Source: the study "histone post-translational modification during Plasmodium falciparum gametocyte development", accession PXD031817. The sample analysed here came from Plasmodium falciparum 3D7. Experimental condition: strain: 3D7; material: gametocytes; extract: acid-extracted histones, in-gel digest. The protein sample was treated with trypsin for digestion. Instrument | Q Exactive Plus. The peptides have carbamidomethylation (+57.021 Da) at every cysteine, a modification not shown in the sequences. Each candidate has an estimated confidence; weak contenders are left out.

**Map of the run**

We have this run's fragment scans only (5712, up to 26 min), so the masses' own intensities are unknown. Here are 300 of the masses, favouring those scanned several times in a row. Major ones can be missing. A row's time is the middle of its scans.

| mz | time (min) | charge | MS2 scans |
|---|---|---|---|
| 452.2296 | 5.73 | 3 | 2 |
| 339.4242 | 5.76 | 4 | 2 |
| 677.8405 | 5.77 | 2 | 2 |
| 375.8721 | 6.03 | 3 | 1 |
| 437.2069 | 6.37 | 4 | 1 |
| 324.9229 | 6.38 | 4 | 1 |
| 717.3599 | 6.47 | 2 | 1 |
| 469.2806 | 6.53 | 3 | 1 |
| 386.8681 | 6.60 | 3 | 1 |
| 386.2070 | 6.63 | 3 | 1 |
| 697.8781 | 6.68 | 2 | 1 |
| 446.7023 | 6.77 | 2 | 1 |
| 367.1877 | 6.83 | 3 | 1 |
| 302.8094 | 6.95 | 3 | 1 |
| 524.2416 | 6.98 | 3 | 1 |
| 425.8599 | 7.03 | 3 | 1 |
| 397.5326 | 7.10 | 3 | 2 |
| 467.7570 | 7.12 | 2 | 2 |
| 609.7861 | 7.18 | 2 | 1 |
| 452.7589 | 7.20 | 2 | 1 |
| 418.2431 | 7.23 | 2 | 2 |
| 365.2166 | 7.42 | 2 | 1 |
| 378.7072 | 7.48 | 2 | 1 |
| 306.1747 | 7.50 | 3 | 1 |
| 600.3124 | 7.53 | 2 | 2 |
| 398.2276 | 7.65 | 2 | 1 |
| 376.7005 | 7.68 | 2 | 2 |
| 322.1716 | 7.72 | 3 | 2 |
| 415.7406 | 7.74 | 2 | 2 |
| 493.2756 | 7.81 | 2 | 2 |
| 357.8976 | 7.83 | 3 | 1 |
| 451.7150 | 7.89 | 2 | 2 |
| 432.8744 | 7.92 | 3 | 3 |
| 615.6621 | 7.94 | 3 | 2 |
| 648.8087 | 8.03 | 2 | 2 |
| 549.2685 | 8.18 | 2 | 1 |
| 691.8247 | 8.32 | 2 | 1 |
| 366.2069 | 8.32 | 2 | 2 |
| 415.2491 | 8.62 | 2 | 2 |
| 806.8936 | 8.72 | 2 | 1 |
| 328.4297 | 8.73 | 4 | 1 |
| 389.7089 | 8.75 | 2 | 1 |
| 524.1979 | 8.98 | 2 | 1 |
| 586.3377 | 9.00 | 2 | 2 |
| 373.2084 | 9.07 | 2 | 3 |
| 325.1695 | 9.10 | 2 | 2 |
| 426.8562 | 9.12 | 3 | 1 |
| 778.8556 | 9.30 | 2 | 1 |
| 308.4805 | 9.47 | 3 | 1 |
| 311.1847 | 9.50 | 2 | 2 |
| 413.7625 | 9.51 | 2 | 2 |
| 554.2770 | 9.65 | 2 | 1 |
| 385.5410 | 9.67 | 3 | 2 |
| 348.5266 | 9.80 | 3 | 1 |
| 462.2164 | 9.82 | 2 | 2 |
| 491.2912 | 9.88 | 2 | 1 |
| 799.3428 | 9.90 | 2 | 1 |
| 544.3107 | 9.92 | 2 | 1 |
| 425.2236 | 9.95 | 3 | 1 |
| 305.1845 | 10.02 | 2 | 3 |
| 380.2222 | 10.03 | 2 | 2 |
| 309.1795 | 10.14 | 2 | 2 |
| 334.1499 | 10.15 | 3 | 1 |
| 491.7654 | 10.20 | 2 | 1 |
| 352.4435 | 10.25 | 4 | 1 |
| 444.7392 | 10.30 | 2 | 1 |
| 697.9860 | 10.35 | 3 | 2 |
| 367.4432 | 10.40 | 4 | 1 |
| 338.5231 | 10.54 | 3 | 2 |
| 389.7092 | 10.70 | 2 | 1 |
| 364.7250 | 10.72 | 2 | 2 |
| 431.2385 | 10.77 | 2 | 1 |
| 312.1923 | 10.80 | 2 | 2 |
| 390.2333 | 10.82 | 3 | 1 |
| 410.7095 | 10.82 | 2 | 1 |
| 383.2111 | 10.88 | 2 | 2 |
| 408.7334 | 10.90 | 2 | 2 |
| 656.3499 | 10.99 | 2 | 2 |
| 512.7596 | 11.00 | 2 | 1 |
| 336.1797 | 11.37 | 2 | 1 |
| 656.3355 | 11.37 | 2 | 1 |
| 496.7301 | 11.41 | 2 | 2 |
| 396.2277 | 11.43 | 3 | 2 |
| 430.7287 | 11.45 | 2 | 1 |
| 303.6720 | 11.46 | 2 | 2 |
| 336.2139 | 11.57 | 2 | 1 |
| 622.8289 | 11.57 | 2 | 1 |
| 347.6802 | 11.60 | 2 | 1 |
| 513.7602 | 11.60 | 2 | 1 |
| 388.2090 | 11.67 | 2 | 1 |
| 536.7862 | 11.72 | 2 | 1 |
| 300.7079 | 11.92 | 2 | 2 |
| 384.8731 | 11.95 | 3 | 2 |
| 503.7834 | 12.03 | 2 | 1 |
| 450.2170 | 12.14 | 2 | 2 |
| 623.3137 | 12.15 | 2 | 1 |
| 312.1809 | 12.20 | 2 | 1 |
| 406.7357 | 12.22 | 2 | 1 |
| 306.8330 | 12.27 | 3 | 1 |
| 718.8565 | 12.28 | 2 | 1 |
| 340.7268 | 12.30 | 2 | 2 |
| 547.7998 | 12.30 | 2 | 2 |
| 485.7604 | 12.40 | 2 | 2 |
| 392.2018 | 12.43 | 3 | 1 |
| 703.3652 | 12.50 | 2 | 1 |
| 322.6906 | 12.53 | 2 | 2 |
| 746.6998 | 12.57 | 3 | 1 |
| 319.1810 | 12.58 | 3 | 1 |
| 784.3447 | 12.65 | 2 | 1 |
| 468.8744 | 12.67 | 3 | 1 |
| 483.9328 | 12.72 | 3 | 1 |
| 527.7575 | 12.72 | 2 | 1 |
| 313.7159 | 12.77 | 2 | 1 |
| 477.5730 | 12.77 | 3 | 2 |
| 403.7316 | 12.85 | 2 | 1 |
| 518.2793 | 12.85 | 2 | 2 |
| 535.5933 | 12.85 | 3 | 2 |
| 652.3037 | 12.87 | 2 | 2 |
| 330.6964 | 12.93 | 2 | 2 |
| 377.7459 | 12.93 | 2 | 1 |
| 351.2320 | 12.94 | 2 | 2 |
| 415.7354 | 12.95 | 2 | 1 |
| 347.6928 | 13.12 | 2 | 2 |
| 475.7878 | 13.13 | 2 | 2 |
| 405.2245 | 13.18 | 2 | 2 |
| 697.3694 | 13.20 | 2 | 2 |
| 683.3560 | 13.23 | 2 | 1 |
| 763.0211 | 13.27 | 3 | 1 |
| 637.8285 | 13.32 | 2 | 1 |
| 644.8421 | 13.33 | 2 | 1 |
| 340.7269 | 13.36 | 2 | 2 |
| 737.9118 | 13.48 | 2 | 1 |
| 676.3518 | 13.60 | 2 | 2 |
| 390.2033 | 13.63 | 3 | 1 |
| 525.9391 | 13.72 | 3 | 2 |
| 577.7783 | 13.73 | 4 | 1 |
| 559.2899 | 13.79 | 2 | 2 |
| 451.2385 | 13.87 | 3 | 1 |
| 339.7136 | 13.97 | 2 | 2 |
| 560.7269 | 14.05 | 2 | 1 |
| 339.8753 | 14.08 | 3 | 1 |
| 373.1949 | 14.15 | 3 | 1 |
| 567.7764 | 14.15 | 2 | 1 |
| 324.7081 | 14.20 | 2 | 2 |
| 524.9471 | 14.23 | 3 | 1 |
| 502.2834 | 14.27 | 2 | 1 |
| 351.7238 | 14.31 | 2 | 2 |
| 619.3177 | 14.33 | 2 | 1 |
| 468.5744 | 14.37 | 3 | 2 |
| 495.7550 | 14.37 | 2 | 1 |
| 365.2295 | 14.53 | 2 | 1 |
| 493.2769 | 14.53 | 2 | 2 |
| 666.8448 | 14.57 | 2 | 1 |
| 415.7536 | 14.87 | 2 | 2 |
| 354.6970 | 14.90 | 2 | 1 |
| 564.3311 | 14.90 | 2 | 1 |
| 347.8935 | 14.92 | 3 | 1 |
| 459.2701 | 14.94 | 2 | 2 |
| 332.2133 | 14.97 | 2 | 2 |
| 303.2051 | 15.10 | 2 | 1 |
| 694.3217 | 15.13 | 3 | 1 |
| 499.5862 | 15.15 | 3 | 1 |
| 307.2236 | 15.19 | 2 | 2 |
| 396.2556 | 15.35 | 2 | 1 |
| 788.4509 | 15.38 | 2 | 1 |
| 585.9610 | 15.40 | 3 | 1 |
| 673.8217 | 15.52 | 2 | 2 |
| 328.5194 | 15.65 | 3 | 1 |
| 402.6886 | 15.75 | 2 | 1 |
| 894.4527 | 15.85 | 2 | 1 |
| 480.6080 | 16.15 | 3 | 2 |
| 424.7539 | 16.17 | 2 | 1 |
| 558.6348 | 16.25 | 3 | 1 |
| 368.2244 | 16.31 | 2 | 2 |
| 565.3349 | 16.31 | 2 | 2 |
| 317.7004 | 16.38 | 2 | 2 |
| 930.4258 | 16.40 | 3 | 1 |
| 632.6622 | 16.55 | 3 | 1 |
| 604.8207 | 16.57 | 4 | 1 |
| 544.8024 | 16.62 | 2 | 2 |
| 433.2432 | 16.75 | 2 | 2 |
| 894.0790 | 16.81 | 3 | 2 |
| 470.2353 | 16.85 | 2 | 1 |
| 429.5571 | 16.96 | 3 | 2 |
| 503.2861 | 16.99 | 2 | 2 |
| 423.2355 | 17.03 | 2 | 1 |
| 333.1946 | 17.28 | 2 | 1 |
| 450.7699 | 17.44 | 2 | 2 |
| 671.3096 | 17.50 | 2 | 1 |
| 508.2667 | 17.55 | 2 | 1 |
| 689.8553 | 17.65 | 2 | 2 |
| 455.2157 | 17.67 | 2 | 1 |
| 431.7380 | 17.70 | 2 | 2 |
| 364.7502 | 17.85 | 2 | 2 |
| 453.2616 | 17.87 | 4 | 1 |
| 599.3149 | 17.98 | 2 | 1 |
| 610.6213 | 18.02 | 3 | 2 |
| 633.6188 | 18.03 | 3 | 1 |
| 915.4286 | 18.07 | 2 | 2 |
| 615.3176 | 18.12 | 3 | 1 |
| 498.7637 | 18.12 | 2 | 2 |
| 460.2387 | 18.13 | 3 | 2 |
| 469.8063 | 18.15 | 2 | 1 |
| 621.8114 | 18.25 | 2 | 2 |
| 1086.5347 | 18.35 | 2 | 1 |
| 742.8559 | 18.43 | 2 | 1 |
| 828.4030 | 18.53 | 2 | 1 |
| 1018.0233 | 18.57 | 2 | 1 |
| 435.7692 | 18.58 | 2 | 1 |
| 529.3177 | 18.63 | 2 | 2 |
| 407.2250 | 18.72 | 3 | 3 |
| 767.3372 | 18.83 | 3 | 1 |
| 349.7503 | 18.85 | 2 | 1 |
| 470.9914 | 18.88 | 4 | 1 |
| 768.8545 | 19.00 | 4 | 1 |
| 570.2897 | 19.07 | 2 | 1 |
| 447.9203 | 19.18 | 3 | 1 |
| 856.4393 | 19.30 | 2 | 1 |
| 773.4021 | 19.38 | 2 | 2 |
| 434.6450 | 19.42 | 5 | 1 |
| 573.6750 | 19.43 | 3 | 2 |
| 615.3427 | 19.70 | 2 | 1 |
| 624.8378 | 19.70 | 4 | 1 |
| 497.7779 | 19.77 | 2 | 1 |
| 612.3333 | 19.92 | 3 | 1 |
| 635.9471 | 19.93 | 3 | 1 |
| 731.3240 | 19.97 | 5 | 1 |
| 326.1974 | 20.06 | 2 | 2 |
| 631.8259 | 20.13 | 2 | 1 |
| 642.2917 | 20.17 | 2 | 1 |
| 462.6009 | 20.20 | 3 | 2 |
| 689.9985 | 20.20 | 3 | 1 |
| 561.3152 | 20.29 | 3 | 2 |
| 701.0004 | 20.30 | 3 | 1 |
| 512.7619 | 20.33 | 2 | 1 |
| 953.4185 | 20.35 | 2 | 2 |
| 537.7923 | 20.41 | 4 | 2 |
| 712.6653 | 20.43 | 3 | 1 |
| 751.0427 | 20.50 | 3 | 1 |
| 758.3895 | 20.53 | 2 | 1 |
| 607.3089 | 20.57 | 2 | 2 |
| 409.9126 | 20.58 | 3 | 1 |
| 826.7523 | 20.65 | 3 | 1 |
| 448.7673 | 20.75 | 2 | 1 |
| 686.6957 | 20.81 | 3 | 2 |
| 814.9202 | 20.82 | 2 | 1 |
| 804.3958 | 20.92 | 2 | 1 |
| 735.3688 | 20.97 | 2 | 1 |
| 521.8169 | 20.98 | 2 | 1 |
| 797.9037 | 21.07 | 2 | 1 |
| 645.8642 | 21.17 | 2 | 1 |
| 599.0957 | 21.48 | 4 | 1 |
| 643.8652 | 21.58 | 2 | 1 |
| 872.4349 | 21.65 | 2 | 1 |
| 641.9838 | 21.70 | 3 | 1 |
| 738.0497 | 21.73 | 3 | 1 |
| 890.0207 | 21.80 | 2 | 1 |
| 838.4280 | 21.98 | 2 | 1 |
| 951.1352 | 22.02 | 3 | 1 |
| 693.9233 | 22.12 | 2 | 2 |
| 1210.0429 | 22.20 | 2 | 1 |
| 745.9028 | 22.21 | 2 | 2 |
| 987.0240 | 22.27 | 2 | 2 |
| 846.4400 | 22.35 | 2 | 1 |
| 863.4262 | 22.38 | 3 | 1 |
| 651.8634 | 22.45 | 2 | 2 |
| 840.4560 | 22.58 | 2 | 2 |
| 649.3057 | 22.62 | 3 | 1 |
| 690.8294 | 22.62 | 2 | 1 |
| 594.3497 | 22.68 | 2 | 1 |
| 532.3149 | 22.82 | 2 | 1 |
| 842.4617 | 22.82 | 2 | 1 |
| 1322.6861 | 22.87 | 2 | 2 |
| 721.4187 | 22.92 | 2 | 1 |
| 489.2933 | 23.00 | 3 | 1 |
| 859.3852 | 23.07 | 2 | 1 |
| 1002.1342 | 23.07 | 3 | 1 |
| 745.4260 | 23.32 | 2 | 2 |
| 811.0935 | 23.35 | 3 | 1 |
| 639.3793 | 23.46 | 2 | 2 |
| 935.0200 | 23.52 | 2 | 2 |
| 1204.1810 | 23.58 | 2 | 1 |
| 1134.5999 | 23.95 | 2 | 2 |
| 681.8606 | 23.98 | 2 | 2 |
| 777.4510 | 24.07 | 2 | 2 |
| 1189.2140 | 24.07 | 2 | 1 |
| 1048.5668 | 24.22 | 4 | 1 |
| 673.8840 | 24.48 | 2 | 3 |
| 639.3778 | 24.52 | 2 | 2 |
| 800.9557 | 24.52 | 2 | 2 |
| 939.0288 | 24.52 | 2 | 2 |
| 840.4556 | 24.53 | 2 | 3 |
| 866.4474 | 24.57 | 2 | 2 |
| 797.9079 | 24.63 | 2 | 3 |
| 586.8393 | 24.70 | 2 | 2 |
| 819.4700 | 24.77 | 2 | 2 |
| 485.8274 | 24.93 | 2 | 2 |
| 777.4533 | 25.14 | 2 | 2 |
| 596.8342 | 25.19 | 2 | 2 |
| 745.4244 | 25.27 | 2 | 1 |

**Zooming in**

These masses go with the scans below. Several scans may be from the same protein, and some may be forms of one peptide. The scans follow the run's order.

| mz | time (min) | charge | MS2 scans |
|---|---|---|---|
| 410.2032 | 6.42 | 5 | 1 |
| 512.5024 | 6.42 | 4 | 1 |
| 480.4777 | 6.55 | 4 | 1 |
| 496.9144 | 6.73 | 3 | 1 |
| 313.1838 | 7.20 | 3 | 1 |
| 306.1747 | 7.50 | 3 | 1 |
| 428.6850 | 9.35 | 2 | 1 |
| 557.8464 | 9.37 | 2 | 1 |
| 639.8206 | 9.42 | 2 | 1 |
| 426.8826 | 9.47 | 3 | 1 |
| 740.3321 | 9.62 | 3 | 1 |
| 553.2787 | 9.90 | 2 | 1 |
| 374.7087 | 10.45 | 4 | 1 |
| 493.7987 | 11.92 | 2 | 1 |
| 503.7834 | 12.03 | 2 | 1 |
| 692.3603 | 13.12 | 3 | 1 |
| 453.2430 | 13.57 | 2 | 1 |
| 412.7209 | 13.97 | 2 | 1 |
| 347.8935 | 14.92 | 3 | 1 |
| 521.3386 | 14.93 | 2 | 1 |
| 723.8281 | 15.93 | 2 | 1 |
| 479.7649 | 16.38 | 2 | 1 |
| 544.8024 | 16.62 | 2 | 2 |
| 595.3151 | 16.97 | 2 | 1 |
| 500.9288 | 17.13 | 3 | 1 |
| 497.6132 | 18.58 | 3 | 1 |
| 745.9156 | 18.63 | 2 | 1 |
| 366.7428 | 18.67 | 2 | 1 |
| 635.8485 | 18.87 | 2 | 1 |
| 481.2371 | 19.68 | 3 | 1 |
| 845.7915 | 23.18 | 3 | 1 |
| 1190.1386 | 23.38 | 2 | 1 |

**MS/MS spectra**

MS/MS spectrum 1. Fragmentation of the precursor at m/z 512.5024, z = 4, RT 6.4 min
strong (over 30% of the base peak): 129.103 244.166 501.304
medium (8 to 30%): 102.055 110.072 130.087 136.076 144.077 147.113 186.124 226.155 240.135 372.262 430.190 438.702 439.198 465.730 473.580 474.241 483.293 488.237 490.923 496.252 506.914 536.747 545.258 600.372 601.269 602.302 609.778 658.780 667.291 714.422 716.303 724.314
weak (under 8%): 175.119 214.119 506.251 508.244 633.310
Fragment assignments: imm. E (102.055) | imm. H (110.072) | y_1-H2O (129.103) | y_1-NH3 (130.087) | y_1 (147.113) | NV-CO internal (186.124) | NV internal (214.119) | y_2-H2O (226.155) | y_2 (244.166) | y_3 (372.262) | b_7-NH3(2+) (430.190) | b_7(2+) (438.702) | y_4-H2O (483.293) | b_8(2+) (488.237) | b_4 (496.252) | y_4 (501.304) | precursor-NH3(4+) (508.244) | b_9-NH3(2+) (536.747) | b_9(2+) (545.258) | y_5 (600.372) | b_10-NH3(2+) (601.269) | b_10(2+) (609.778) | b_5 (633.310) | b_11-NH3(2+) (658.780) | b_11(2+) (667.291) | y_6 (714.422) | b_12(2+) (724.314)
Peptide matches:
#1 KTEHHENVNEDNVEKPK, 99%

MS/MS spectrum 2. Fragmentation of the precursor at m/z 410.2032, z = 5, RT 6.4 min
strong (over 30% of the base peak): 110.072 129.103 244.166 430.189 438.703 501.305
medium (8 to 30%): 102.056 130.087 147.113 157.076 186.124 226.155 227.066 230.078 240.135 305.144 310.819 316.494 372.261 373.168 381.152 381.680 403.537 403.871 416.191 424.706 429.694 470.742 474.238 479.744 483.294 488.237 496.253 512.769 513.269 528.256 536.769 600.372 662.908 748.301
The same neutral mass as scan 1, at another charge and at about the same time. Shared peaks include that scan's b_4, b_7(2+), b_8(2+), y_1, y_2, y_3, y_4 and y_5.
Fragment assignments: imm. E (102.056) | imm. H (110.072) | y_1-H2O (129.103) | y_1-NH3 (130.087) | y_1 (147.113) | y_2-H2O (226.155) | DN internal (230.078) | y_2 (244.166) | y_3 (372.261) | b_6-NH3(2+) (373.168) | HEN internal (381.152) | b_6(2+) (381.680) | b_7-H2O(2+) (429.694) | b_7-NH3(2+) (430.189) | b_7(2+) (438.703) | y_8-H2O(2+) (470.742) | y_8(2+) (479.744) | y_4-H2O (483.294) | b_8(2+) (488.237) | b_4 (496.253) | y_4 (501.305) | y_9-NH3(2+) (528.256) | y_9(2+) (536.769) | y_5 (600.372)
Peptide matches:
#1 KTEHHENVNEDNVEKPK, 99%

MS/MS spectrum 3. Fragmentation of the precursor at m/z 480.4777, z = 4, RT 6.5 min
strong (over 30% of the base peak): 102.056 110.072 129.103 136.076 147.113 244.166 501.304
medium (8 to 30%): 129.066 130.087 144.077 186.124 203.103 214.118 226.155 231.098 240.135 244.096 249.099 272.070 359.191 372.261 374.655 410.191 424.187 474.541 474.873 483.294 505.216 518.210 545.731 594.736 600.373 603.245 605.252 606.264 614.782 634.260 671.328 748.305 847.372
Relative to scan 2, the neutral mass is about 128.10 Da lighter. Shared peaks include that scan's y_1, y_2, y_3, y_4 and y_5. Shifted by that mass, divided by the ion's charge: that scan's b_7(2+) to 374.655 (b_6(2+) here), b_8(2+) to 424.187 (b_7(2+) here).
Fragment assignments: imm. E (102.056) | imm. H (110.072) | y_1-H2O (129.103) | y_1-NH3 (130.087) | y_1 (147.113) | NV-CO internal (186.124) | a_2 (203.103) | NV internal (214.118) | y_2-H2O (226.155) | b_2 (231.098) | y_2 (244.166) | y_3 (372.261) | b_6(2+) (374.655) | b_7(2+) (424.187) | y_4-H2O (483.294) | y_4 (501.304) | b_4 (505.216) | HHEN internal (518.210) | b_9(2+) (545.731) | b_10-NH3(2+) (594.736) | y_5 (600.373) | b_10(2+) (603.245) | a_5 (606.264) | b_5 (634.260) | b_6 (748.305) | b_7 (847.372)
Peptide matches:
#1 TEHHENVNEDNVEKPK, 99%

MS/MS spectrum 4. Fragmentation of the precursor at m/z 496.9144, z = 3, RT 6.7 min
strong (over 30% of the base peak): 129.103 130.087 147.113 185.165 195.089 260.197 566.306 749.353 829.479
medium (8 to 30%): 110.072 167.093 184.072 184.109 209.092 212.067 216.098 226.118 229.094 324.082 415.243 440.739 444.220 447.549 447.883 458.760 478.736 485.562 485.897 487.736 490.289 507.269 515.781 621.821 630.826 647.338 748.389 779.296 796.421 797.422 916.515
Fragment assignments: y_1-H2O (129.103) | y_1-NH3 (130.087) | y_1 (147.113) | b_2-NH3 (212.067) | TN internal (216.098) | b_2 (229.094) | y_2 (260.197) | y_7(2+) (415.243) | y_8(2+) (458.760) | y_4 (490.289) | y_9-NH3(2+) (507.269) | y_9(2+) (515.781) | y_10(2+) (566.306) | y_11-H2O(2+) (621.821) | y_11(2+) (630.826) | y_7 (829.479) | y_8 (916.515)
Peptide matches:
#1 NNETNSPNKTELK, 99%

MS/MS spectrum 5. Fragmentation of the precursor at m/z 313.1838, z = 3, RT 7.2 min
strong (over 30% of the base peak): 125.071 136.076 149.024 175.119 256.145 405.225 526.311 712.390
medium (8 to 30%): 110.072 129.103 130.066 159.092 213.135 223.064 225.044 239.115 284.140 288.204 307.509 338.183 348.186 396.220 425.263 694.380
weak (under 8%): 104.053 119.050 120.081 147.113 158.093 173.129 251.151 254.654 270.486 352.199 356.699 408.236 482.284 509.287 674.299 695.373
Fragment assignments: imm. H (110.072) | y_1-NH3 (158.093) | imm. W (159.092) | y_1 (175.119) | y_3(2+) (213.135) | TH internal (239.115) | HI internal (251.151) | y_4-H2O(2+) (254.654) | PW-CO internal (256.145) | y_6(3+) (270.486) | PW internal (284.140) | y_2 (288.204) | precursor-NH3(3+) (307.509) | y_5-NH3(2+) (348.186) | THI internal (352.199) | y_5(2+) (356.699) | y_6-H2O(2+) (396.220) | y_6(2+) (405.225) | y_3-NH3 (408.236) | y_3 (425.263) | y_4-NH3 (509.287) | y_4 (526.311) | y_5-H2O (694.380) | y_5 (712.390)
Peptide matches:
#1 KPWTHIR, 99%

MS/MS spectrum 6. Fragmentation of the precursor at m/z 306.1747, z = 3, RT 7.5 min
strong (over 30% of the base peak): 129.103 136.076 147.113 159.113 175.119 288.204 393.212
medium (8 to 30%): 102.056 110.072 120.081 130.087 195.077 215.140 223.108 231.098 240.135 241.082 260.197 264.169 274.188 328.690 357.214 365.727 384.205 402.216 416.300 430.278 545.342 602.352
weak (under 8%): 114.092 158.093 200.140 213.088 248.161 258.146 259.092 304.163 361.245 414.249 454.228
Fragment assignments: imm. E (102.056) | y_1-NH3 (158.093) | y_1 (175.119) | y_3-NH3(2+) (200.140) | a_2 (215.140) | y_4-H2O(2+) (264.169) | y_2 (288.204) | y_5-H2O(2+) (328.690) | y_6-H2O(2+) (393.212) | y_6(2+) (402.216) | y_3 (416.300) | y_4 (545.342)
Peptide matches:
#1 IEEEKIR, 45%
#2 LEEEKIR, 45%

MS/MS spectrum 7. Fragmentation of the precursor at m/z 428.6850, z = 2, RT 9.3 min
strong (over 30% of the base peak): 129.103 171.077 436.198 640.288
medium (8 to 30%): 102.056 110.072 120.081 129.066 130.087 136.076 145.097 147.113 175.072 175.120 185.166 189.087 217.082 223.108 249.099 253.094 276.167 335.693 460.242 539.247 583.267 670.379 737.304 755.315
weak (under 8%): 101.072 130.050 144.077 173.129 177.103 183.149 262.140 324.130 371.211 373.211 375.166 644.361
Fragment assignments: imm. F (120.081) | y_1 (175.120) | a_2 (189.087) | b_2 (217.082) | y_2 (276.167) | y_3 (436.198) | y_4 (583.267) | y_5 (640.288) | y_6-H2O (737.304) | y_6 (755.315)
Peptide matches:
#1 TDGFCTR, 99%

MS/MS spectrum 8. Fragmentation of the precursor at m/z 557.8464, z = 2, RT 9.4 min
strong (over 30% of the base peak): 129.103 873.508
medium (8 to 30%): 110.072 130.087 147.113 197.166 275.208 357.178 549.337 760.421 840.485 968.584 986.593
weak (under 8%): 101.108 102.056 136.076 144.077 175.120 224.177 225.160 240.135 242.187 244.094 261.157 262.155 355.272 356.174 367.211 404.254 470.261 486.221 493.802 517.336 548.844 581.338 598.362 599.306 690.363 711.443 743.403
Fragment assignments: a_1 (101.108) | imm. E (102.056) | y_1-H2O (129.103) | y_1-NH3 (130.087) | y_1 (147.113) | b_2-H2O (224.177) | b_2-NH3 (225.160) | b_2 (242.187) | NE internal (244.094) | y_2 (275.208) | b_3 (355.272) | INE internal (357.178) | y_3 (404.254) | LINE internal (470.261) | NELE internal (486.221) | y_8(2+) (493.802) | y_4 (517.336) | precursor-H2O(2+) (548.844) | precursor-NH3(2+) (549.337) | b_5-NH3 (581.338) | b_5 (598.362) | b_6 (711.443) | y_6-NH3 (743.403) | y_6 (760.421) | b_7 (840.485) | y_7 (873.508) | b_8 (968.584) | y_8 (986.593)
Peptide matches:
#1 KLINELEKK, 99%

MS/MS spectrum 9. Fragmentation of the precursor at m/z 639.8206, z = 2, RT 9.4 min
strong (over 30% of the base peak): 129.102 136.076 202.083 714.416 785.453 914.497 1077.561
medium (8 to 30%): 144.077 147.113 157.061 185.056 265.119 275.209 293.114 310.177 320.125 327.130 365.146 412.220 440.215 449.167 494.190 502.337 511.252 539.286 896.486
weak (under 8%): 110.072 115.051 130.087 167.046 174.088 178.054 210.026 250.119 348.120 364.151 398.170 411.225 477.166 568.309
Fragment assignments: y_1-H2O (129.102) | y_1-NH3 (130.087) | imm. Y (136.076) | y_1 (147.113) | a_2 (174.088) | b_2-NH3 (185.056) | b_2 (202.083) | YE-CO internal (265.119) | y_2 (275.209) | YE internal (293.114) | PDN internal (327.130) | b_3-NH3 (348.120) | YEA internal (364.151) | b_3 (365.146) | APDN internal (398.170) | PDNI internal (440.215) | b_4-NH3 (477.166) | b_4 (494.190) | y_4 (502.337) | y_9(2+) (539.286) | PDNIK internal (568.309) | y_6 (714.416) | y_7 (785.453) | y_8-H2O (896.486) | y_8 (914.497) | y_9 (1077.561)
Peptide matches:
#1 SNYEAPDNIKK, 99%

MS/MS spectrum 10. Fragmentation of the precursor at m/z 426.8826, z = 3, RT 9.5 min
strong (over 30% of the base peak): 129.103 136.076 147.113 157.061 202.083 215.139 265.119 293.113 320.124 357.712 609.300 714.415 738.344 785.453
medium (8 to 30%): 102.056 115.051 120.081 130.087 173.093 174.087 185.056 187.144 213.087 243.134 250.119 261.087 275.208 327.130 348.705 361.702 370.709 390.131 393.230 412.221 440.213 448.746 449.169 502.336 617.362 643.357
The same neutral mass as scan 9, in a different charge state and at about the same time. Recurring here: scan 9's b_2, y_1, y_2, y_4, y_6 and y_7.
Fragment assignments: imm. E (102.056) | y_1-H2O (129.103) | y_1-NH3 (130.087) | imm. Y (136.076) | y_1 (147.113) | a_2 (174.087) | b_2-NH3 (185.056) | b_2 (202.083) | PD internal (213.087) | YE-CO internal (265.119) | y_2 (275.208) | YE internal (293.113) | PDN internal (327.130) | y_6-H2O(2+) (348.705) | y_6(2+) (357.712) | y_7(2+) (393.230) | PDNI internal (440.213) | y_8-H2O(2+) (448.746) | y_4 (502.336) | y_5 (617.362) | y_6 (714.415) | y_7 (785.453)
Peptide matches:
#1 SNYEAPDNIKK, 99%

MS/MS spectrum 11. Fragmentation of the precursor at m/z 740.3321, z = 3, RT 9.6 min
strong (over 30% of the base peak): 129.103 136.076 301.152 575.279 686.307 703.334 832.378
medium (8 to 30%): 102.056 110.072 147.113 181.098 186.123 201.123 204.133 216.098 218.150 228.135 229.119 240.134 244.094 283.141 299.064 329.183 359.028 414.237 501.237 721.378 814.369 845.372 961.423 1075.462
Fragment assignments: a_1 (102.056) | y_1-H2O (129.103) | y_1 (147.113) | y_2-NH3 (201.123) | TN internal (216.098) | y_2 (218.150) | NL internal (228.135) | LD internal (229.119) | b_2-H2O (240.134) | NE internal (244.094) | y_3-H2O (329.183) | b_4 (501.237) | y_5 (575.279) | y_6-NH3 (686.307) | y_6 (703.334) | y_7-H2O (814.369) | y_7 (832.378) | b_7 (845.372) | y_8 (961.423) | y_9 (1075.462)
Peptide matches:
#1 EKNEETNLDANEEQNNEAK, 99%

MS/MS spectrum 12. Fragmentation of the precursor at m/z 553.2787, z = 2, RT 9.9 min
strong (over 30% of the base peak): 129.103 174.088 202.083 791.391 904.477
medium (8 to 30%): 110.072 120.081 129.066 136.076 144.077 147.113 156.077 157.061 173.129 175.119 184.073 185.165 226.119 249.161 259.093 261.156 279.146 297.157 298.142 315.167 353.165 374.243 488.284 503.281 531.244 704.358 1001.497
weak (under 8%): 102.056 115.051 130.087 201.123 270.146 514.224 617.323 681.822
Fragment assignments: imm. E (102.056) | y_1-H2O (129.103) | y_1-NH3 (130.087) | y_1 (147.113) | SI-CO internal (173.129) | a_2 (174.088) | b_2-H2O (184.073) | SI internal (201.123) | b_2 (202.083) | y_2 (261.156) | b_3-H2O (297.157) | b_3-NH3 (298.142) | b_3 (315.167) | y_3 (374.243) | y_4 (488.284) | y_5 (617.323) | y_6 (704.358) | y_7 (791.391) | y_8 (904.477)
Peptide matches:
#1 NSISSENLNK, 99%

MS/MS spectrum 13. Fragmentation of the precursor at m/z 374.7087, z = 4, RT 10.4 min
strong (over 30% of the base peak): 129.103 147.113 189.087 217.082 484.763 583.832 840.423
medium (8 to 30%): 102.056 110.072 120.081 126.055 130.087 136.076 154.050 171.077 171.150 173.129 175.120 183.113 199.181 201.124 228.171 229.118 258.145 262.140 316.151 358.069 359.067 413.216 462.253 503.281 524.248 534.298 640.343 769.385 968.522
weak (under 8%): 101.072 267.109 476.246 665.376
Fragment assignments: imm. Q (101.072) | imm. E (102.056) | imm. H (110.072) | y_1-H2O (129.103) | y_1-NH3 (130.087) | y_1 (147.113) | a_2 (173.129) | b_2-H2O (183.113) | SE-CO internal (189.087) | b_2 (201.124) | SE internal (217.082) | VK internal (228.171) | EV internal (229.118) | y_2-H2O (258.145) | HE internal (267.109) | SEV internal (316.151) | y_3 (413.216) | y_8-NH3(2+) (476.246) | y_8(2+) (484.763) | y_4-NH3 (524.248) | y_9(2+) (534.298) | y_10(2+) (583.832) | y_5 (640.343) | y_6 (769.385) | y_7 (840.423) | y_8 (968.522)
Peptide matches:
#1 LSEVVKAEVQHEK, 99%

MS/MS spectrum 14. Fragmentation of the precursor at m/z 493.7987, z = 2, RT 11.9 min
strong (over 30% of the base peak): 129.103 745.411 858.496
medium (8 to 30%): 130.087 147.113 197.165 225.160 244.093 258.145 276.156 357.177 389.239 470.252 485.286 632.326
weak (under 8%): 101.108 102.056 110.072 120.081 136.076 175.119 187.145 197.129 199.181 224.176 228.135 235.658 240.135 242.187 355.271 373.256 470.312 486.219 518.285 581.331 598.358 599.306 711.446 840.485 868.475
Against scan 8, this peptide measures about 128.10 Da lighter. The peaks in common include that scan's b_2, b_3, b_5, b_6, b_7 and y_1. Shifted by that mass: scan 8's y_3 to 276.156 (y_2 here), y_4 to 389.239 (y_3 here), y_6 to 632.326 (y_5 here), y_7 to 745.411 (y_6 here), y_8 to 858.496 (y_7 here).
Fragment assignments: a_1 (101.108) | imm. E (102.056) | y_1-H2O (129.103) | y_1-NH3 (130.087) | y_1 (147.113) | b_2-H2O (224.176) | b_2-NH3 (225.160) | IN internal (228.135) | b_2 (242.187) | NE internal (244.093) | y_2-H2O (258.145) | y_2 (276.156) | b_3 (355.271) | INE internal (357.177) | y_3 (389.239) | precursor-NH3(2+) (485.286) | NELE internal (486.219) | y_4 (518.285) | b_5-NH3 (581.331) | b_5 (598.358) | y_5 (632.326) | b_6 (711.446) | y_6 (745.411) | b_7 (840.485) | y_7 (858.496)
Peptide matches:
#1 KLINELEK, 99%

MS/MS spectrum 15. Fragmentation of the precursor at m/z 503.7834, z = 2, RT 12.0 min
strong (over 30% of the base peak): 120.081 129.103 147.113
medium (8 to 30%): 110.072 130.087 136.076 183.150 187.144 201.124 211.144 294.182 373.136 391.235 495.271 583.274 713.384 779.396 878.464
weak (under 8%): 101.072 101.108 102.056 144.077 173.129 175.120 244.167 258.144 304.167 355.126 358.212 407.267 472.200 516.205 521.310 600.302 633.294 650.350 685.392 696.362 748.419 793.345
Fragment assignments: a_1 (101.108) | imm. E (102.056) | imm. F (120.081) | y_1-H2O (129.103) | y_1-NH3 (130.087) | y_1 (147.113) | b_2-NH3 (211.144) | y_2 (294.182) | EEN-H2O internal (355.126) | EEN internal (373.136) | y_3 (407.267) | precursor-NH3(2+) (495.271) | y_4 (521.310) | b_5-NH3 (583.274) | b_5 (600.302) | y_5 (650.350) | a_6 (685.392) | b_6-NH3 (696.362) | b_6 (713.384) | y_6 (779.396) | y_7 (878.464)
Peptide matches:
#1 KVEENIFK, 99%

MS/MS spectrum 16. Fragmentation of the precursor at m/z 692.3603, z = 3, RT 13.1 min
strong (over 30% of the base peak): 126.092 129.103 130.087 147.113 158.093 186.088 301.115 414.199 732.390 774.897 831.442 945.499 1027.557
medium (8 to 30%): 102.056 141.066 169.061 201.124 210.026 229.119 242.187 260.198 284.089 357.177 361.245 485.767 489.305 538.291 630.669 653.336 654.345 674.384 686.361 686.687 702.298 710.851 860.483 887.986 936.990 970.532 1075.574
Fragment assignments: imm. E (102.056) | y_1-H2O (129.103) | y_1-NH3 (130.087) | y_1 (147.113) | a_2 (158.093) | b_2-NH3 (169.061) | b_2 (186.088) | DI-CO internal (201.124) | DI internal (229.119) | y_2-H2O (242.187) | y_2 (260.198) | b_3-NH3 (284.089) | b_3 (301.115) | y_3 (361.245) | b_4 (414.199) | y_4 (489.305) | y_9(2+) (538.291) | y_16(3+) (630.669) | y_11(2+) (653.336) | y_17(3+) (654.345) | precursor-H2O(3+) (686.361) | precursor-NH3(3+) (686.687) | y_12(2+) (710.851) | y_6 (732.390) | y_13(2+) (774.897) | y_14(2+) (831.442) | y_7 (860.483) | y_15(2+) (887.986) | y_16-NH3(2+) (936.990) | y_16(2+) (945.499) | y_9 (1075.574)
Peptide matches:
#1 NADILKDTENTKNEQTIK, 99%

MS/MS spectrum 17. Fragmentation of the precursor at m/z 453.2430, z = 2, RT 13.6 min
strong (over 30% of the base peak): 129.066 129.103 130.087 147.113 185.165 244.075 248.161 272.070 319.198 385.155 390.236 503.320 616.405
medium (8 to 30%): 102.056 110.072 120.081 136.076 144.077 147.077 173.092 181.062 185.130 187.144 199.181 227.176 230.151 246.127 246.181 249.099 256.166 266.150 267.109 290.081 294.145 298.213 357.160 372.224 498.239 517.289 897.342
Fragment assignments: a_1 (102.056) | y_1-H2O (129.103) | y_1-NH3 (130.087) | y_1 (147.113) | AT internal (173.092) | LA internal (185.130) | LL-CO internal (199.181) | LL internal (227.176) | y_2-H2O (230.151) | y_2 (248.161) | LAA internal (256.166) | b_2-H2O (272.070) | b_2 (290.081) | LLA internal (298.213) | y_3 (319.198) | y_4-H2O (372.224) | b_3-H2O (385.155) | y_4 (390.236) | b_4-H2O (498.239) | y_5 (503.320) | y_6 (616.405)
Peptide matches:
#1 ECLLAATK, 99%

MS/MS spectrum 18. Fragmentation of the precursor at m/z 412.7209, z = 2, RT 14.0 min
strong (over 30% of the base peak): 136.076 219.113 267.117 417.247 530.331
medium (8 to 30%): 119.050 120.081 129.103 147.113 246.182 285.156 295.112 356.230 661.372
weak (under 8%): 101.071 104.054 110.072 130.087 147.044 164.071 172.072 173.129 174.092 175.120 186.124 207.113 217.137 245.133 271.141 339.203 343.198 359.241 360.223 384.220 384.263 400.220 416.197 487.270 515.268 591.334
Fragment assignments: imm. M (104.054) | y_1-H2O (129.103) | y_1-NH3 (130.087) | imm. Y (136.076) | y_1 (147.113) | GN internal (172.072) | MI-CO internal (217.137) | MI internal (245.133) | y_2 (246.182) | a_2 (267.117) | GNV internal (271.141) | IGN internal (285.156) | b_2 (295.112) | y_3-NH3 (343.198) | y_3 (360.223) | y_4-NH3 (400.220) | MIGN internal (416.197) | y_4 (417.247) | y_5 (530.331) | y_6 (661.372)
Peptide matches:
#1 YMIGNVK, 99%

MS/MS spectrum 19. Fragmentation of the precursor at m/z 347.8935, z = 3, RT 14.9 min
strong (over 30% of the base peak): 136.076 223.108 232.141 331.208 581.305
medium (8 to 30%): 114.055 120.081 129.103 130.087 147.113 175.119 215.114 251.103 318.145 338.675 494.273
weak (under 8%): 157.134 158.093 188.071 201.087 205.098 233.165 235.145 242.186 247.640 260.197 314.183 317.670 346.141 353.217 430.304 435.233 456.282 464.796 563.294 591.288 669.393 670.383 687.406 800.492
Fragment assignments: y_1-H2O (129.103) | y_1-NH3 (130.087) | y_1 (147.113) | b_4-H2O(2+) (233.165) | b_2 (242.186) | y_2 (260.197) | y_4 (430.304) | y_8-NH3(2+) (456.282) | y_8(2+) (464.796) | y_6-H2O (669.393) | y_6-NH3 (670.383) | y_6 (687.406) | y_7 (800.492)
Peptide matches:
#1 IKLQEVAIK, 90%

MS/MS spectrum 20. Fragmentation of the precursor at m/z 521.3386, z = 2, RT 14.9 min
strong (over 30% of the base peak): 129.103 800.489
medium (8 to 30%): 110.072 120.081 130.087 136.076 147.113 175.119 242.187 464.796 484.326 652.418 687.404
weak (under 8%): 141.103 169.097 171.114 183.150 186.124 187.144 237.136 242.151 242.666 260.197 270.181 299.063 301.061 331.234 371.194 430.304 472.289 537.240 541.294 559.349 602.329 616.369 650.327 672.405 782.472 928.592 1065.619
The same neutral mass as scan 19, in a different charge state and at about the same time. The peaks in common include that scan's b_2, y_1, y_2, y_4, y_6, y_7 and y_8(2+).
Fragment assignments: y_1-H2O (129.103) | y_1-NH3 (130.087) | y_1 (147.113) | b_2 (242.187) | y_2 (260.197) | y_3 (331.234) | LQE internal (371.194) | y_4 (430.304) | y_8(2+) (464.796) | y_5 (559.349) | y_6 (687.404) | b_7 (782.472) | y_7 (800.489) | y_8 (928.592)
Peptide matches:
#1 IKLQEVAIK, 99%

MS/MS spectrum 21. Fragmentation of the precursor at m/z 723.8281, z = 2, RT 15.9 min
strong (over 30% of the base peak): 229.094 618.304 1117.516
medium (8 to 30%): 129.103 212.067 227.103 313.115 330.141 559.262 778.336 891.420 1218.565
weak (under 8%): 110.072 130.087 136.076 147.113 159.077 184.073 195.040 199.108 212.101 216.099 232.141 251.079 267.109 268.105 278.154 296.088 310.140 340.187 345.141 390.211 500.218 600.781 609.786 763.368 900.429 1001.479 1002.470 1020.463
Fragment assignments: TP internal (199.108) | b_2-NH3 (212.067) | NT internal (216.099) | PE internal (227.103) | b_2 (229.094) | y_2 (232.141) | b_3-NH3 (313.115) | b_3 (330.141) | PEL internal (340.187) | y_4 (390.211) | PELC internal (500.218) | y_10(2+) (559.262) | y_11-H2O(2+) (600.781) | y_11(2+) (609.786) | y_6 (618.304) | y_7 (778.336) | y_8 (891.420) | y_9 (1020.463) | y_10 (1117.516) | y_11 (1218.565)
Peptide matches:
#1 NNTPELCPMGTGR, 99%
Likely interfering peptide: GTADVTHDLQEMK, charge 2, m/z 722.84; its peaks: y_1 (147.113) | b_2 (159.077) | y_2 (278.154) | b_4 (345.141) | y_6 (763.368) | y_7 (900.429) | y_8 (1001.479)

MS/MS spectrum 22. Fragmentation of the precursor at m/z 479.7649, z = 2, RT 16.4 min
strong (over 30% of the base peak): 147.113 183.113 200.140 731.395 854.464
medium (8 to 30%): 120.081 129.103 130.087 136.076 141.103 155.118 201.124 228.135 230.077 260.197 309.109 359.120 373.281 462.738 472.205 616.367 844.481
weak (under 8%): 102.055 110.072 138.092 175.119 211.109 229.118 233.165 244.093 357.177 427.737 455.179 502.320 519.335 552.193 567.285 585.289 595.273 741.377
Fragment assignments: imm. E (102.055) | y_1-H2O (129.103) | y_1-NH3 (130.087) | y_1 (147.113) | a_2 (200.140) | LD-CO internal (201.124) | b_2-NH3 (211.109) | b_2 (228.135) | LD internal (229.118) | DN internal (230.077) | NE internal (244.093) | y_2 (260.197) | NEL internal (357.177) | DNE internal (359.120) | y_3 (373.281) | LDNE internal (472.205) | y_4 (502.320) | y_5 (616.367) | y_6 (731.395) | y_7 (844.481)
Peptide matches:
#1 NLDNELIK, 99%

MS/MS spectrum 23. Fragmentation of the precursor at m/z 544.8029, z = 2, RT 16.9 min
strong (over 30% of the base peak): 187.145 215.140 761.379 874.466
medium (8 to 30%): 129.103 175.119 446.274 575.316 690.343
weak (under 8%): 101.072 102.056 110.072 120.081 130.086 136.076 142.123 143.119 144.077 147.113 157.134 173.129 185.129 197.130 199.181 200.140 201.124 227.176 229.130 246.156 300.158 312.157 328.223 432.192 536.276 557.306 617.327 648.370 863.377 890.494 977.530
Fragment assignments: imm. E (102.056) | IA-CO internal (157.134) | SI-CO internal (173.129) | y_1 (175.119) | IA internal (185.129) | a_2 (187.145) | b_2-H2O (197.130) | LI-CO internal (199.181) | SI internal (201.124) | b_2 (215.140) | LI internal (227.176) | y_2-NH3 (229.130) | y_2 (246.156) | IAD internal (300.158) | b_3 (328.223) | y_4 (446.274) | y_5-H2O (557.306) | y_5 (575.316) | y_6 (690.343) | y_7 (761.379) | y_8 (874.466)
Peptide matches:
#1 TLIADESIAR, 99%

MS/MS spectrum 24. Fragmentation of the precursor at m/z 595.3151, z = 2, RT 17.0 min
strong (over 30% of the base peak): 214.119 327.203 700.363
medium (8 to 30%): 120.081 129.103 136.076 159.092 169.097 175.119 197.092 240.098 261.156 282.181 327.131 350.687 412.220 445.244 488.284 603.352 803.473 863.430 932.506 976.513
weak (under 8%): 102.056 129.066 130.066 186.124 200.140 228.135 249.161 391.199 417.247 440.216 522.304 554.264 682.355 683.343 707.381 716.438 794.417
Fragment assignments: y_1-H2O (129.103) | imm. Y (136.076) | a_2 (186.124) | b_2-NH3 (197.092) | NL-CO internal (200.140) | b_2 (214.119) | NL internal (228.135) | y_2 (261.156) | PDGG internal (327.131) | b_3 (327.203) | y_7(2+) (350.687) | NLY internal (391.199) | PDGGI internal (440.216) | y_5 (488.284) | y_7-H2O (682.355) | y_7-NH3 (683.343) | y_7 (700.363) | y_8 (863.430) | y_9 (976.513)
Peptide matches:
#1 VNLYPDGGINK, 99%

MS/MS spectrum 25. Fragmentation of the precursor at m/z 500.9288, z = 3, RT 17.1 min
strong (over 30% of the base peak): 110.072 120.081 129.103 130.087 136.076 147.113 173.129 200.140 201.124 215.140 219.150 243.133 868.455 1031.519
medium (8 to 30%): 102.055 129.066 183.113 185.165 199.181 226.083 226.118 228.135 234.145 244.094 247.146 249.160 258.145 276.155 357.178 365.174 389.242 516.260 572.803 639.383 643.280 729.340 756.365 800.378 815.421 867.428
Fragment assignments: imm. E (102.055) | imm. H (110.072) | y_1-H2O (129.103) | y_1-NH3 (130.087) | imm. Y (136.076) | y_1 (147.113) | NL-CO internal (200.140) | a_2 (215.140) | EN-H2O internal (226.083) | NL internal (228.135) | b_2 (243.133) | EN internal (244.094) | y_2-H2O (258.145) | y_2 (276.155) | b_3 (357.178) | y_3 (389.242) | y_8(2+) (516.260) | y_9(2+) (572.803) | y_5 (639.383) | y_7 (868.455) | y_8 (1031.519)
Peptide matches:
#1 IENLYNDHLIEK, 99%

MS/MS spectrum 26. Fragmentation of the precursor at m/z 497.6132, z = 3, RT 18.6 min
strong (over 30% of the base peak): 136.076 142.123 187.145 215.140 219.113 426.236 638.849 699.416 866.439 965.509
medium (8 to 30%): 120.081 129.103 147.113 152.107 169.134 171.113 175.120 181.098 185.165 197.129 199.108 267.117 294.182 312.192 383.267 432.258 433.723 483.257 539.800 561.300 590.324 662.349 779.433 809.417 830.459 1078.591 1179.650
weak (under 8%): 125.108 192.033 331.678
Fragment assignments: imm. F (120.081) | TP-CO internal (171.113) | y_1 (175.120) | TP-H2O internal (181.098) | a_2 (187.145) | b_2-H2O (197.129) | TP internal (199.108) | b_2 (215.140) | b_3-H2O (294.182) | b_3 (312.192) | y_5(2+) (331.678) | y_11(3+) (426.236) | y_3 (432.258) | y_7(2+) (433.723) | y_8(2+) (483.257) | y_9(2+) (539.800) | y_4 (561.300) | y_10(2+) (590.324) | y_11(2+) (638.849) | y_5 (662.349) | y_6 (809.417) | y_7 (866.439) | y_8 (965.509) | y_9 (1078.591) | y_10 (1179.650)
Peptide matches:
#1 LTPTLVGFTEKER, 99%

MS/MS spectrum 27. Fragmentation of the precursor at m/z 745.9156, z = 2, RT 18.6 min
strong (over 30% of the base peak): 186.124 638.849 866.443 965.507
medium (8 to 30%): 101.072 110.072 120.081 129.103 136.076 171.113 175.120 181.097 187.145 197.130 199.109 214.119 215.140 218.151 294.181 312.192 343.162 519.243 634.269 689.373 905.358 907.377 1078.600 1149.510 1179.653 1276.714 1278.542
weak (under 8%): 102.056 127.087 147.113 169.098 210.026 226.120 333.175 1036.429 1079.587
The same neutral mass as scan 26, at another charge and at about the same time. Shared peaks include that scan's b_2, b_3, y_1, y_7, y_8, y_9, y_10 and y_11(2+).
Fragment assignments: imm. E (102.056) | imm. F (120.081) | TP-CO internal (171.113) | y_1 (175.120) | TP-H2O internal (181.097) | a_2 (187.145) | b_2-H2O (197.130) | TP internal (199.109) | b_2 (215.140) | b_3-H2O (294.181) | b_3 (312.192) | y_11(2+) (638.849) | y_12(2+) (689.373) | y_7 (866.443) | y_8 (965.507) | y_9 (1078.600) | y_10 (1179.653) | y_11 (1276.714)
Peptide matches:
#1 LTPTLVGFTEKER, 99%

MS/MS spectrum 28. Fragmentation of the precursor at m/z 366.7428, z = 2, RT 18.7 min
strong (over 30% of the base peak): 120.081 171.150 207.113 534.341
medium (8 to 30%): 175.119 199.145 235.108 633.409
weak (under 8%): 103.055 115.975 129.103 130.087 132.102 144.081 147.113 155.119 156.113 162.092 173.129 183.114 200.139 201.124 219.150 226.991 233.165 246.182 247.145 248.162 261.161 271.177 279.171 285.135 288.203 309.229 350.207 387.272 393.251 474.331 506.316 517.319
Fragment assignments: no assignments
Peptide matches: not identified

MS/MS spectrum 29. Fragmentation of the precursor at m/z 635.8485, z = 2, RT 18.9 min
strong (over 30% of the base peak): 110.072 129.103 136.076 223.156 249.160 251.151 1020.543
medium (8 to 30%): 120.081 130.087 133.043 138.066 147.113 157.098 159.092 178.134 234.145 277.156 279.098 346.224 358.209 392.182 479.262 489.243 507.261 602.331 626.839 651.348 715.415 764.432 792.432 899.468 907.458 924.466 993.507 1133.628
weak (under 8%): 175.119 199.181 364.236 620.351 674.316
Fragment assignments: imm. H (110.072) | y_1-H2O (129.103) | y_1-NH3 (130.087) | imm. C(cam) (133.043) | y_1 (147.113) | a_2 (223.156) | y_2 (234.145) | b_2 (251.151) | b_3-H2O (346.224) | b_3 (364.236) | b_4 (479.262) | y_4 (507.261) | y_5-H2O (602.331) | y_5 (620.351) | precursor-H2O(2+) (626.839) | b_6 (651.348) | b_7 (764.432) | y_7 (792.432) | y_8 (907.458) | b_8 (924.466) | y_9 (1020.543) | y_10 (1133.628)
Peptide matches:
#1 HLLDTALCISK, 99%

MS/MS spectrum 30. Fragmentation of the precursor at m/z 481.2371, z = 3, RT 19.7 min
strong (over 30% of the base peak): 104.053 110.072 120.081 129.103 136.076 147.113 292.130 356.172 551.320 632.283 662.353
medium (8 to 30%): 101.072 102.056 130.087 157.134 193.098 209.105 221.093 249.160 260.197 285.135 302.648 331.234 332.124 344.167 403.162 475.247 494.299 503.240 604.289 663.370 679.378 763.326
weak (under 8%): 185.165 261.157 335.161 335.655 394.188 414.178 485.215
Fragment assignments: imm. Q (101.072) | imm. E (102.056) | imm. M (104.053) | imm. H (110.072) | imm. F (120.081) | y_1-H2O (129.103) | y_1-NH3 (130.087) | imm. Y (136.076) | y_1 (147.113) | GY-CO internal (193.098) | AH internal (209.105) | GY internal (221.093) | y_2 (260.197) | HF internal (285.135) | GYA internal (292.130) | y_3 (331.234) | b_3 (356.172) | HFE internal (414.178) | a_4 (475.247) | AHFE internal (485.215) | y_4 (494.299) | b_4 (503.240) | y_5 (551.320) | a_5 (604.289) | b_5 (632.283) | y_6-NH3 (662.353) | y_6 (679.378) | b_6 (763.326)
Peptide matches:
#1 FAHFEMQGYALK, 99%

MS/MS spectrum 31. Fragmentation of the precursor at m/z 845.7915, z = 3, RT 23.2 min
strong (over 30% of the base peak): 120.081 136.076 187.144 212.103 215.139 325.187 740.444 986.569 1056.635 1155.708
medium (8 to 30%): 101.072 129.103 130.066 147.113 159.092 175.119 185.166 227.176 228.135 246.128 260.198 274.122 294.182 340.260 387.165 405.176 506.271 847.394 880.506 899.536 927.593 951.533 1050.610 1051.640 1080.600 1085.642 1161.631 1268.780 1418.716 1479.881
Fragment assignments: imm. Y (136.076) | y_1 (175.119) | a_2 (187.144) | b_2 (215.139) | y_8 (899.536) | y_9 (986.569) | y_10 (1085.642)
Peptide matches:
#1 TLTSVYDSILEDIVSPSEIIGKR, 60%

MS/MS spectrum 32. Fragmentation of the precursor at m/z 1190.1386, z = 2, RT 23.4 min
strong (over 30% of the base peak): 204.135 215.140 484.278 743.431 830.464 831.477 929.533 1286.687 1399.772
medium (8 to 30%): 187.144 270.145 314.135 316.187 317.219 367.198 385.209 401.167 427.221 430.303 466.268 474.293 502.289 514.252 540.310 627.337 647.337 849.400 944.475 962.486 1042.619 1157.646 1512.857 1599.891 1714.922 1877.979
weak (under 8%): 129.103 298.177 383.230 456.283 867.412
Fragment assignments: y_1-H2O (129.103) | a_2 (187.144) | y_2 (204.135) | b_2 (215.140) | b_3-H2O (298.177) | PSE internal (314.135) | b_3 (316.187) | y_3 (317.219) | b_4-H2O (385.209) | SPSE internal (401.167) | PSEI internal (427.221) | y_4 (430.303) | a_5 (474.293) | b_5-H2O (484.278) | b_5 (502.289) | b_6-H2O (647.337) | y_7 (743.431) | y_8 (830.464) | b_8-H2O (849.400) | b_8 (867.412) | y_9 (929.533) | b_9-H2O (962.486) | y_10 (1042.619) | y_11 (1157.646) | y_12 (1286.687) | y_13 (1399.772) | y_14 (1512.857) | y_15 (1599.891) | y_16 (1714.922) | y_17 (1877.979)
Peptide matches:
#1 TLTSVYDSILEDIVSPSEIIGK, 99%

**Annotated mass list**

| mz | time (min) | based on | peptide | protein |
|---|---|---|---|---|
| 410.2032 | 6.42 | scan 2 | KTEHHENVNEDNVEKPK | Plasmodium RESA N-terminal domain-containing protein (Q8I2F2) |
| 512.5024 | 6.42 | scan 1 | KTEHHENVNEDNVEKPK | Plasmodium RESA N-terminal domain-containing protein (Q8I2F2) |
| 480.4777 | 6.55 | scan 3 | TEHHENVNEDNVEKPK | Plasmodium RESA N-terminal domain-containing protein (Q8I2F2) |
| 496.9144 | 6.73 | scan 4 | NNETNSPNKTELK | Heat shock protein 110 (Q8IC01) |
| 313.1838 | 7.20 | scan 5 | KPWTHIR | Allantoicase, putative (Q8IL65) |
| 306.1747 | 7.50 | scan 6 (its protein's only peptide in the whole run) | IEEEKIR (I or L uncertain) | RNA transcription, translation and transport factor protein, putative (Q8IIN8) (rests on one peptide) |
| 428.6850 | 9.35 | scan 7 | TDGFCTR | Allantoicase, putative (Q8IL65) |
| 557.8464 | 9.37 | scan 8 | KLINELEKK | 40S ribosomal protein S7 (Q8IET7) |
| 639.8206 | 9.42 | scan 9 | SNYEAPDNIKK | Mitochondrial acidic protein MAM33, putative (Q8ILB6) |
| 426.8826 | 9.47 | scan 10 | SNYEAPDNIKK | Mitochondrial acidic protein MAM33, putative (Q8ILB6) |
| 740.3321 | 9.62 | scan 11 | EKNEETNLDANEEQNNEAK | Heat shock protein 110 (Q8IC01) |
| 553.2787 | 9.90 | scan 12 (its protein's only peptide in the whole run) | NSISSENLNK | E3 ubiquitin-protein ligase CHIP (Q8IC12) (rests on one peptide) |
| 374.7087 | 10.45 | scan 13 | LSEVVKAEVQHEK | Mitochondrial acidic protein MAM33, putative (Q8ILB6) |
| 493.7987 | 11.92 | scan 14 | KLINELEK | 40S ribosomal protein S7 (Q8IET7) |
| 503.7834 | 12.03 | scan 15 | KVEENIFK | Plasmodium RESA N-terminal domain-containing protein (Q8I2F2) |
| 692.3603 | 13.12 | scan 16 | NADILKDTENTKNEQTIK | Allantoicase, putative (Q8IL65) |
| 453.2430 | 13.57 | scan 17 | ECLLAATK | Heat shock protein 110 (Q8IC01) |
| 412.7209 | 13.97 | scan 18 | YMIGNVK | Mitochondrial acidic protein MAM33, putative (Q8ILB6) |
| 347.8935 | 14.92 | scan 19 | IKLQEVAIK | Heat shock protein 110 (Q8IC01) |
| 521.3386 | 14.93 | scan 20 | IKLQEVAIK | Heat shock protein 110 (Q8IC01) |
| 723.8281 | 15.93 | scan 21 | NNTPELCPMGTGR | Heat shock protein 110 (Q8IC01) |
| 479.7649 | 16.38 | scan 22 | NLDNELIK | Heat shock protein 110 (Q8IC01) |
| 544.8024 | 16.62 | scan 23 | TLIADESIAR | Heat shock protein 110 (Q8IC01) |
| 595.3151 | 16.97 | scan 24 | VNLYPDGGINK | Allantoicase, putative (Q8IL65) |
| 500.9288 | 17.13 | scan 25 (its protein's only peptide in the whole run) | IENLYNDHLIEK | FAD synthase (Q8IJP5) (rests on one peptide) |
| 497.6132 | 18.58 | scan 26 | LTPTLVGFTEKER | Heat shock protein 110 (Q8IC01) |
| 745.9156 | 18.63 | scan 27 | LTPTLVGFTEKER | Heat shock protein 110 (Q8IC01) |
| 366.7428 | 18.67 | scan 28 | unassigned | - |
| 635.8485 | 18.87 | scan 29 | HLLDTALCISK | Heat shock protein 110 (Q8IC01) |
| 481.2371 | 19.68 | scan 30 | FAHFEMQGYALK | Plasmodium RESA N-terminal domain-containing protein (Q8I2F2) |
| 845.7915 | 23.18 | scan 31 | TLTSVYDSILEDIVSPSEIIGKR (uncertain) | 40S ribosomal protein S7 (Q8IET7), if the peptide is right |
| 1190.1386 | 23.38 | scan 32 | TLTSVYDSILEDIVSPSEIIGK | 40S ribosomal protein S7 (Q8IET7) |

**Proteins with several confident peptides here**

- Scans 1, 2, 3, 15 and 30: 4 peptides of Plasmodium RESA N-terminal domain-containing protein (PF3D7_0936800, Q8I2F2). These scans cover residues 136-143, 165-176 and 281-297 of its 383 residues.
- Scans 4, 11, 17, 19, 20, 21, 22, 23, 26, 27 and 29: 9 peptides of Heat shock protein 110 (PF3D7_0708800, Q8IC01). These scans cover residues 34-46, 154-161, 234-241, 259-271, 294-302, 349-359, 395-404, 584-596 and 836-854 of its 873 residues.
- Scans 5, 7, 16 and 24: 4 peptides of Allantoicase, putative (PF3D7_1440500, Q8IL65). These scans cover residues 231-248, 330-347 and 402-408 of its 553 residues.
- Scans 8, 14 and 32: 3 peptides of 40S ribosomal protein S7 (PF3D7_1302800, Q8IET7). These scans cover residues 79-87 and 118-139 of its 194 residues. Scan 31 may belong here too.
- Scans 9, 10, 13 and 18: 3 peptides of Mitochondrial acidic protein MAM33, putative (PF3D7_1434800, Q8ILB6). These scans cover residues 69-92 and 174-180 of its 252 residues.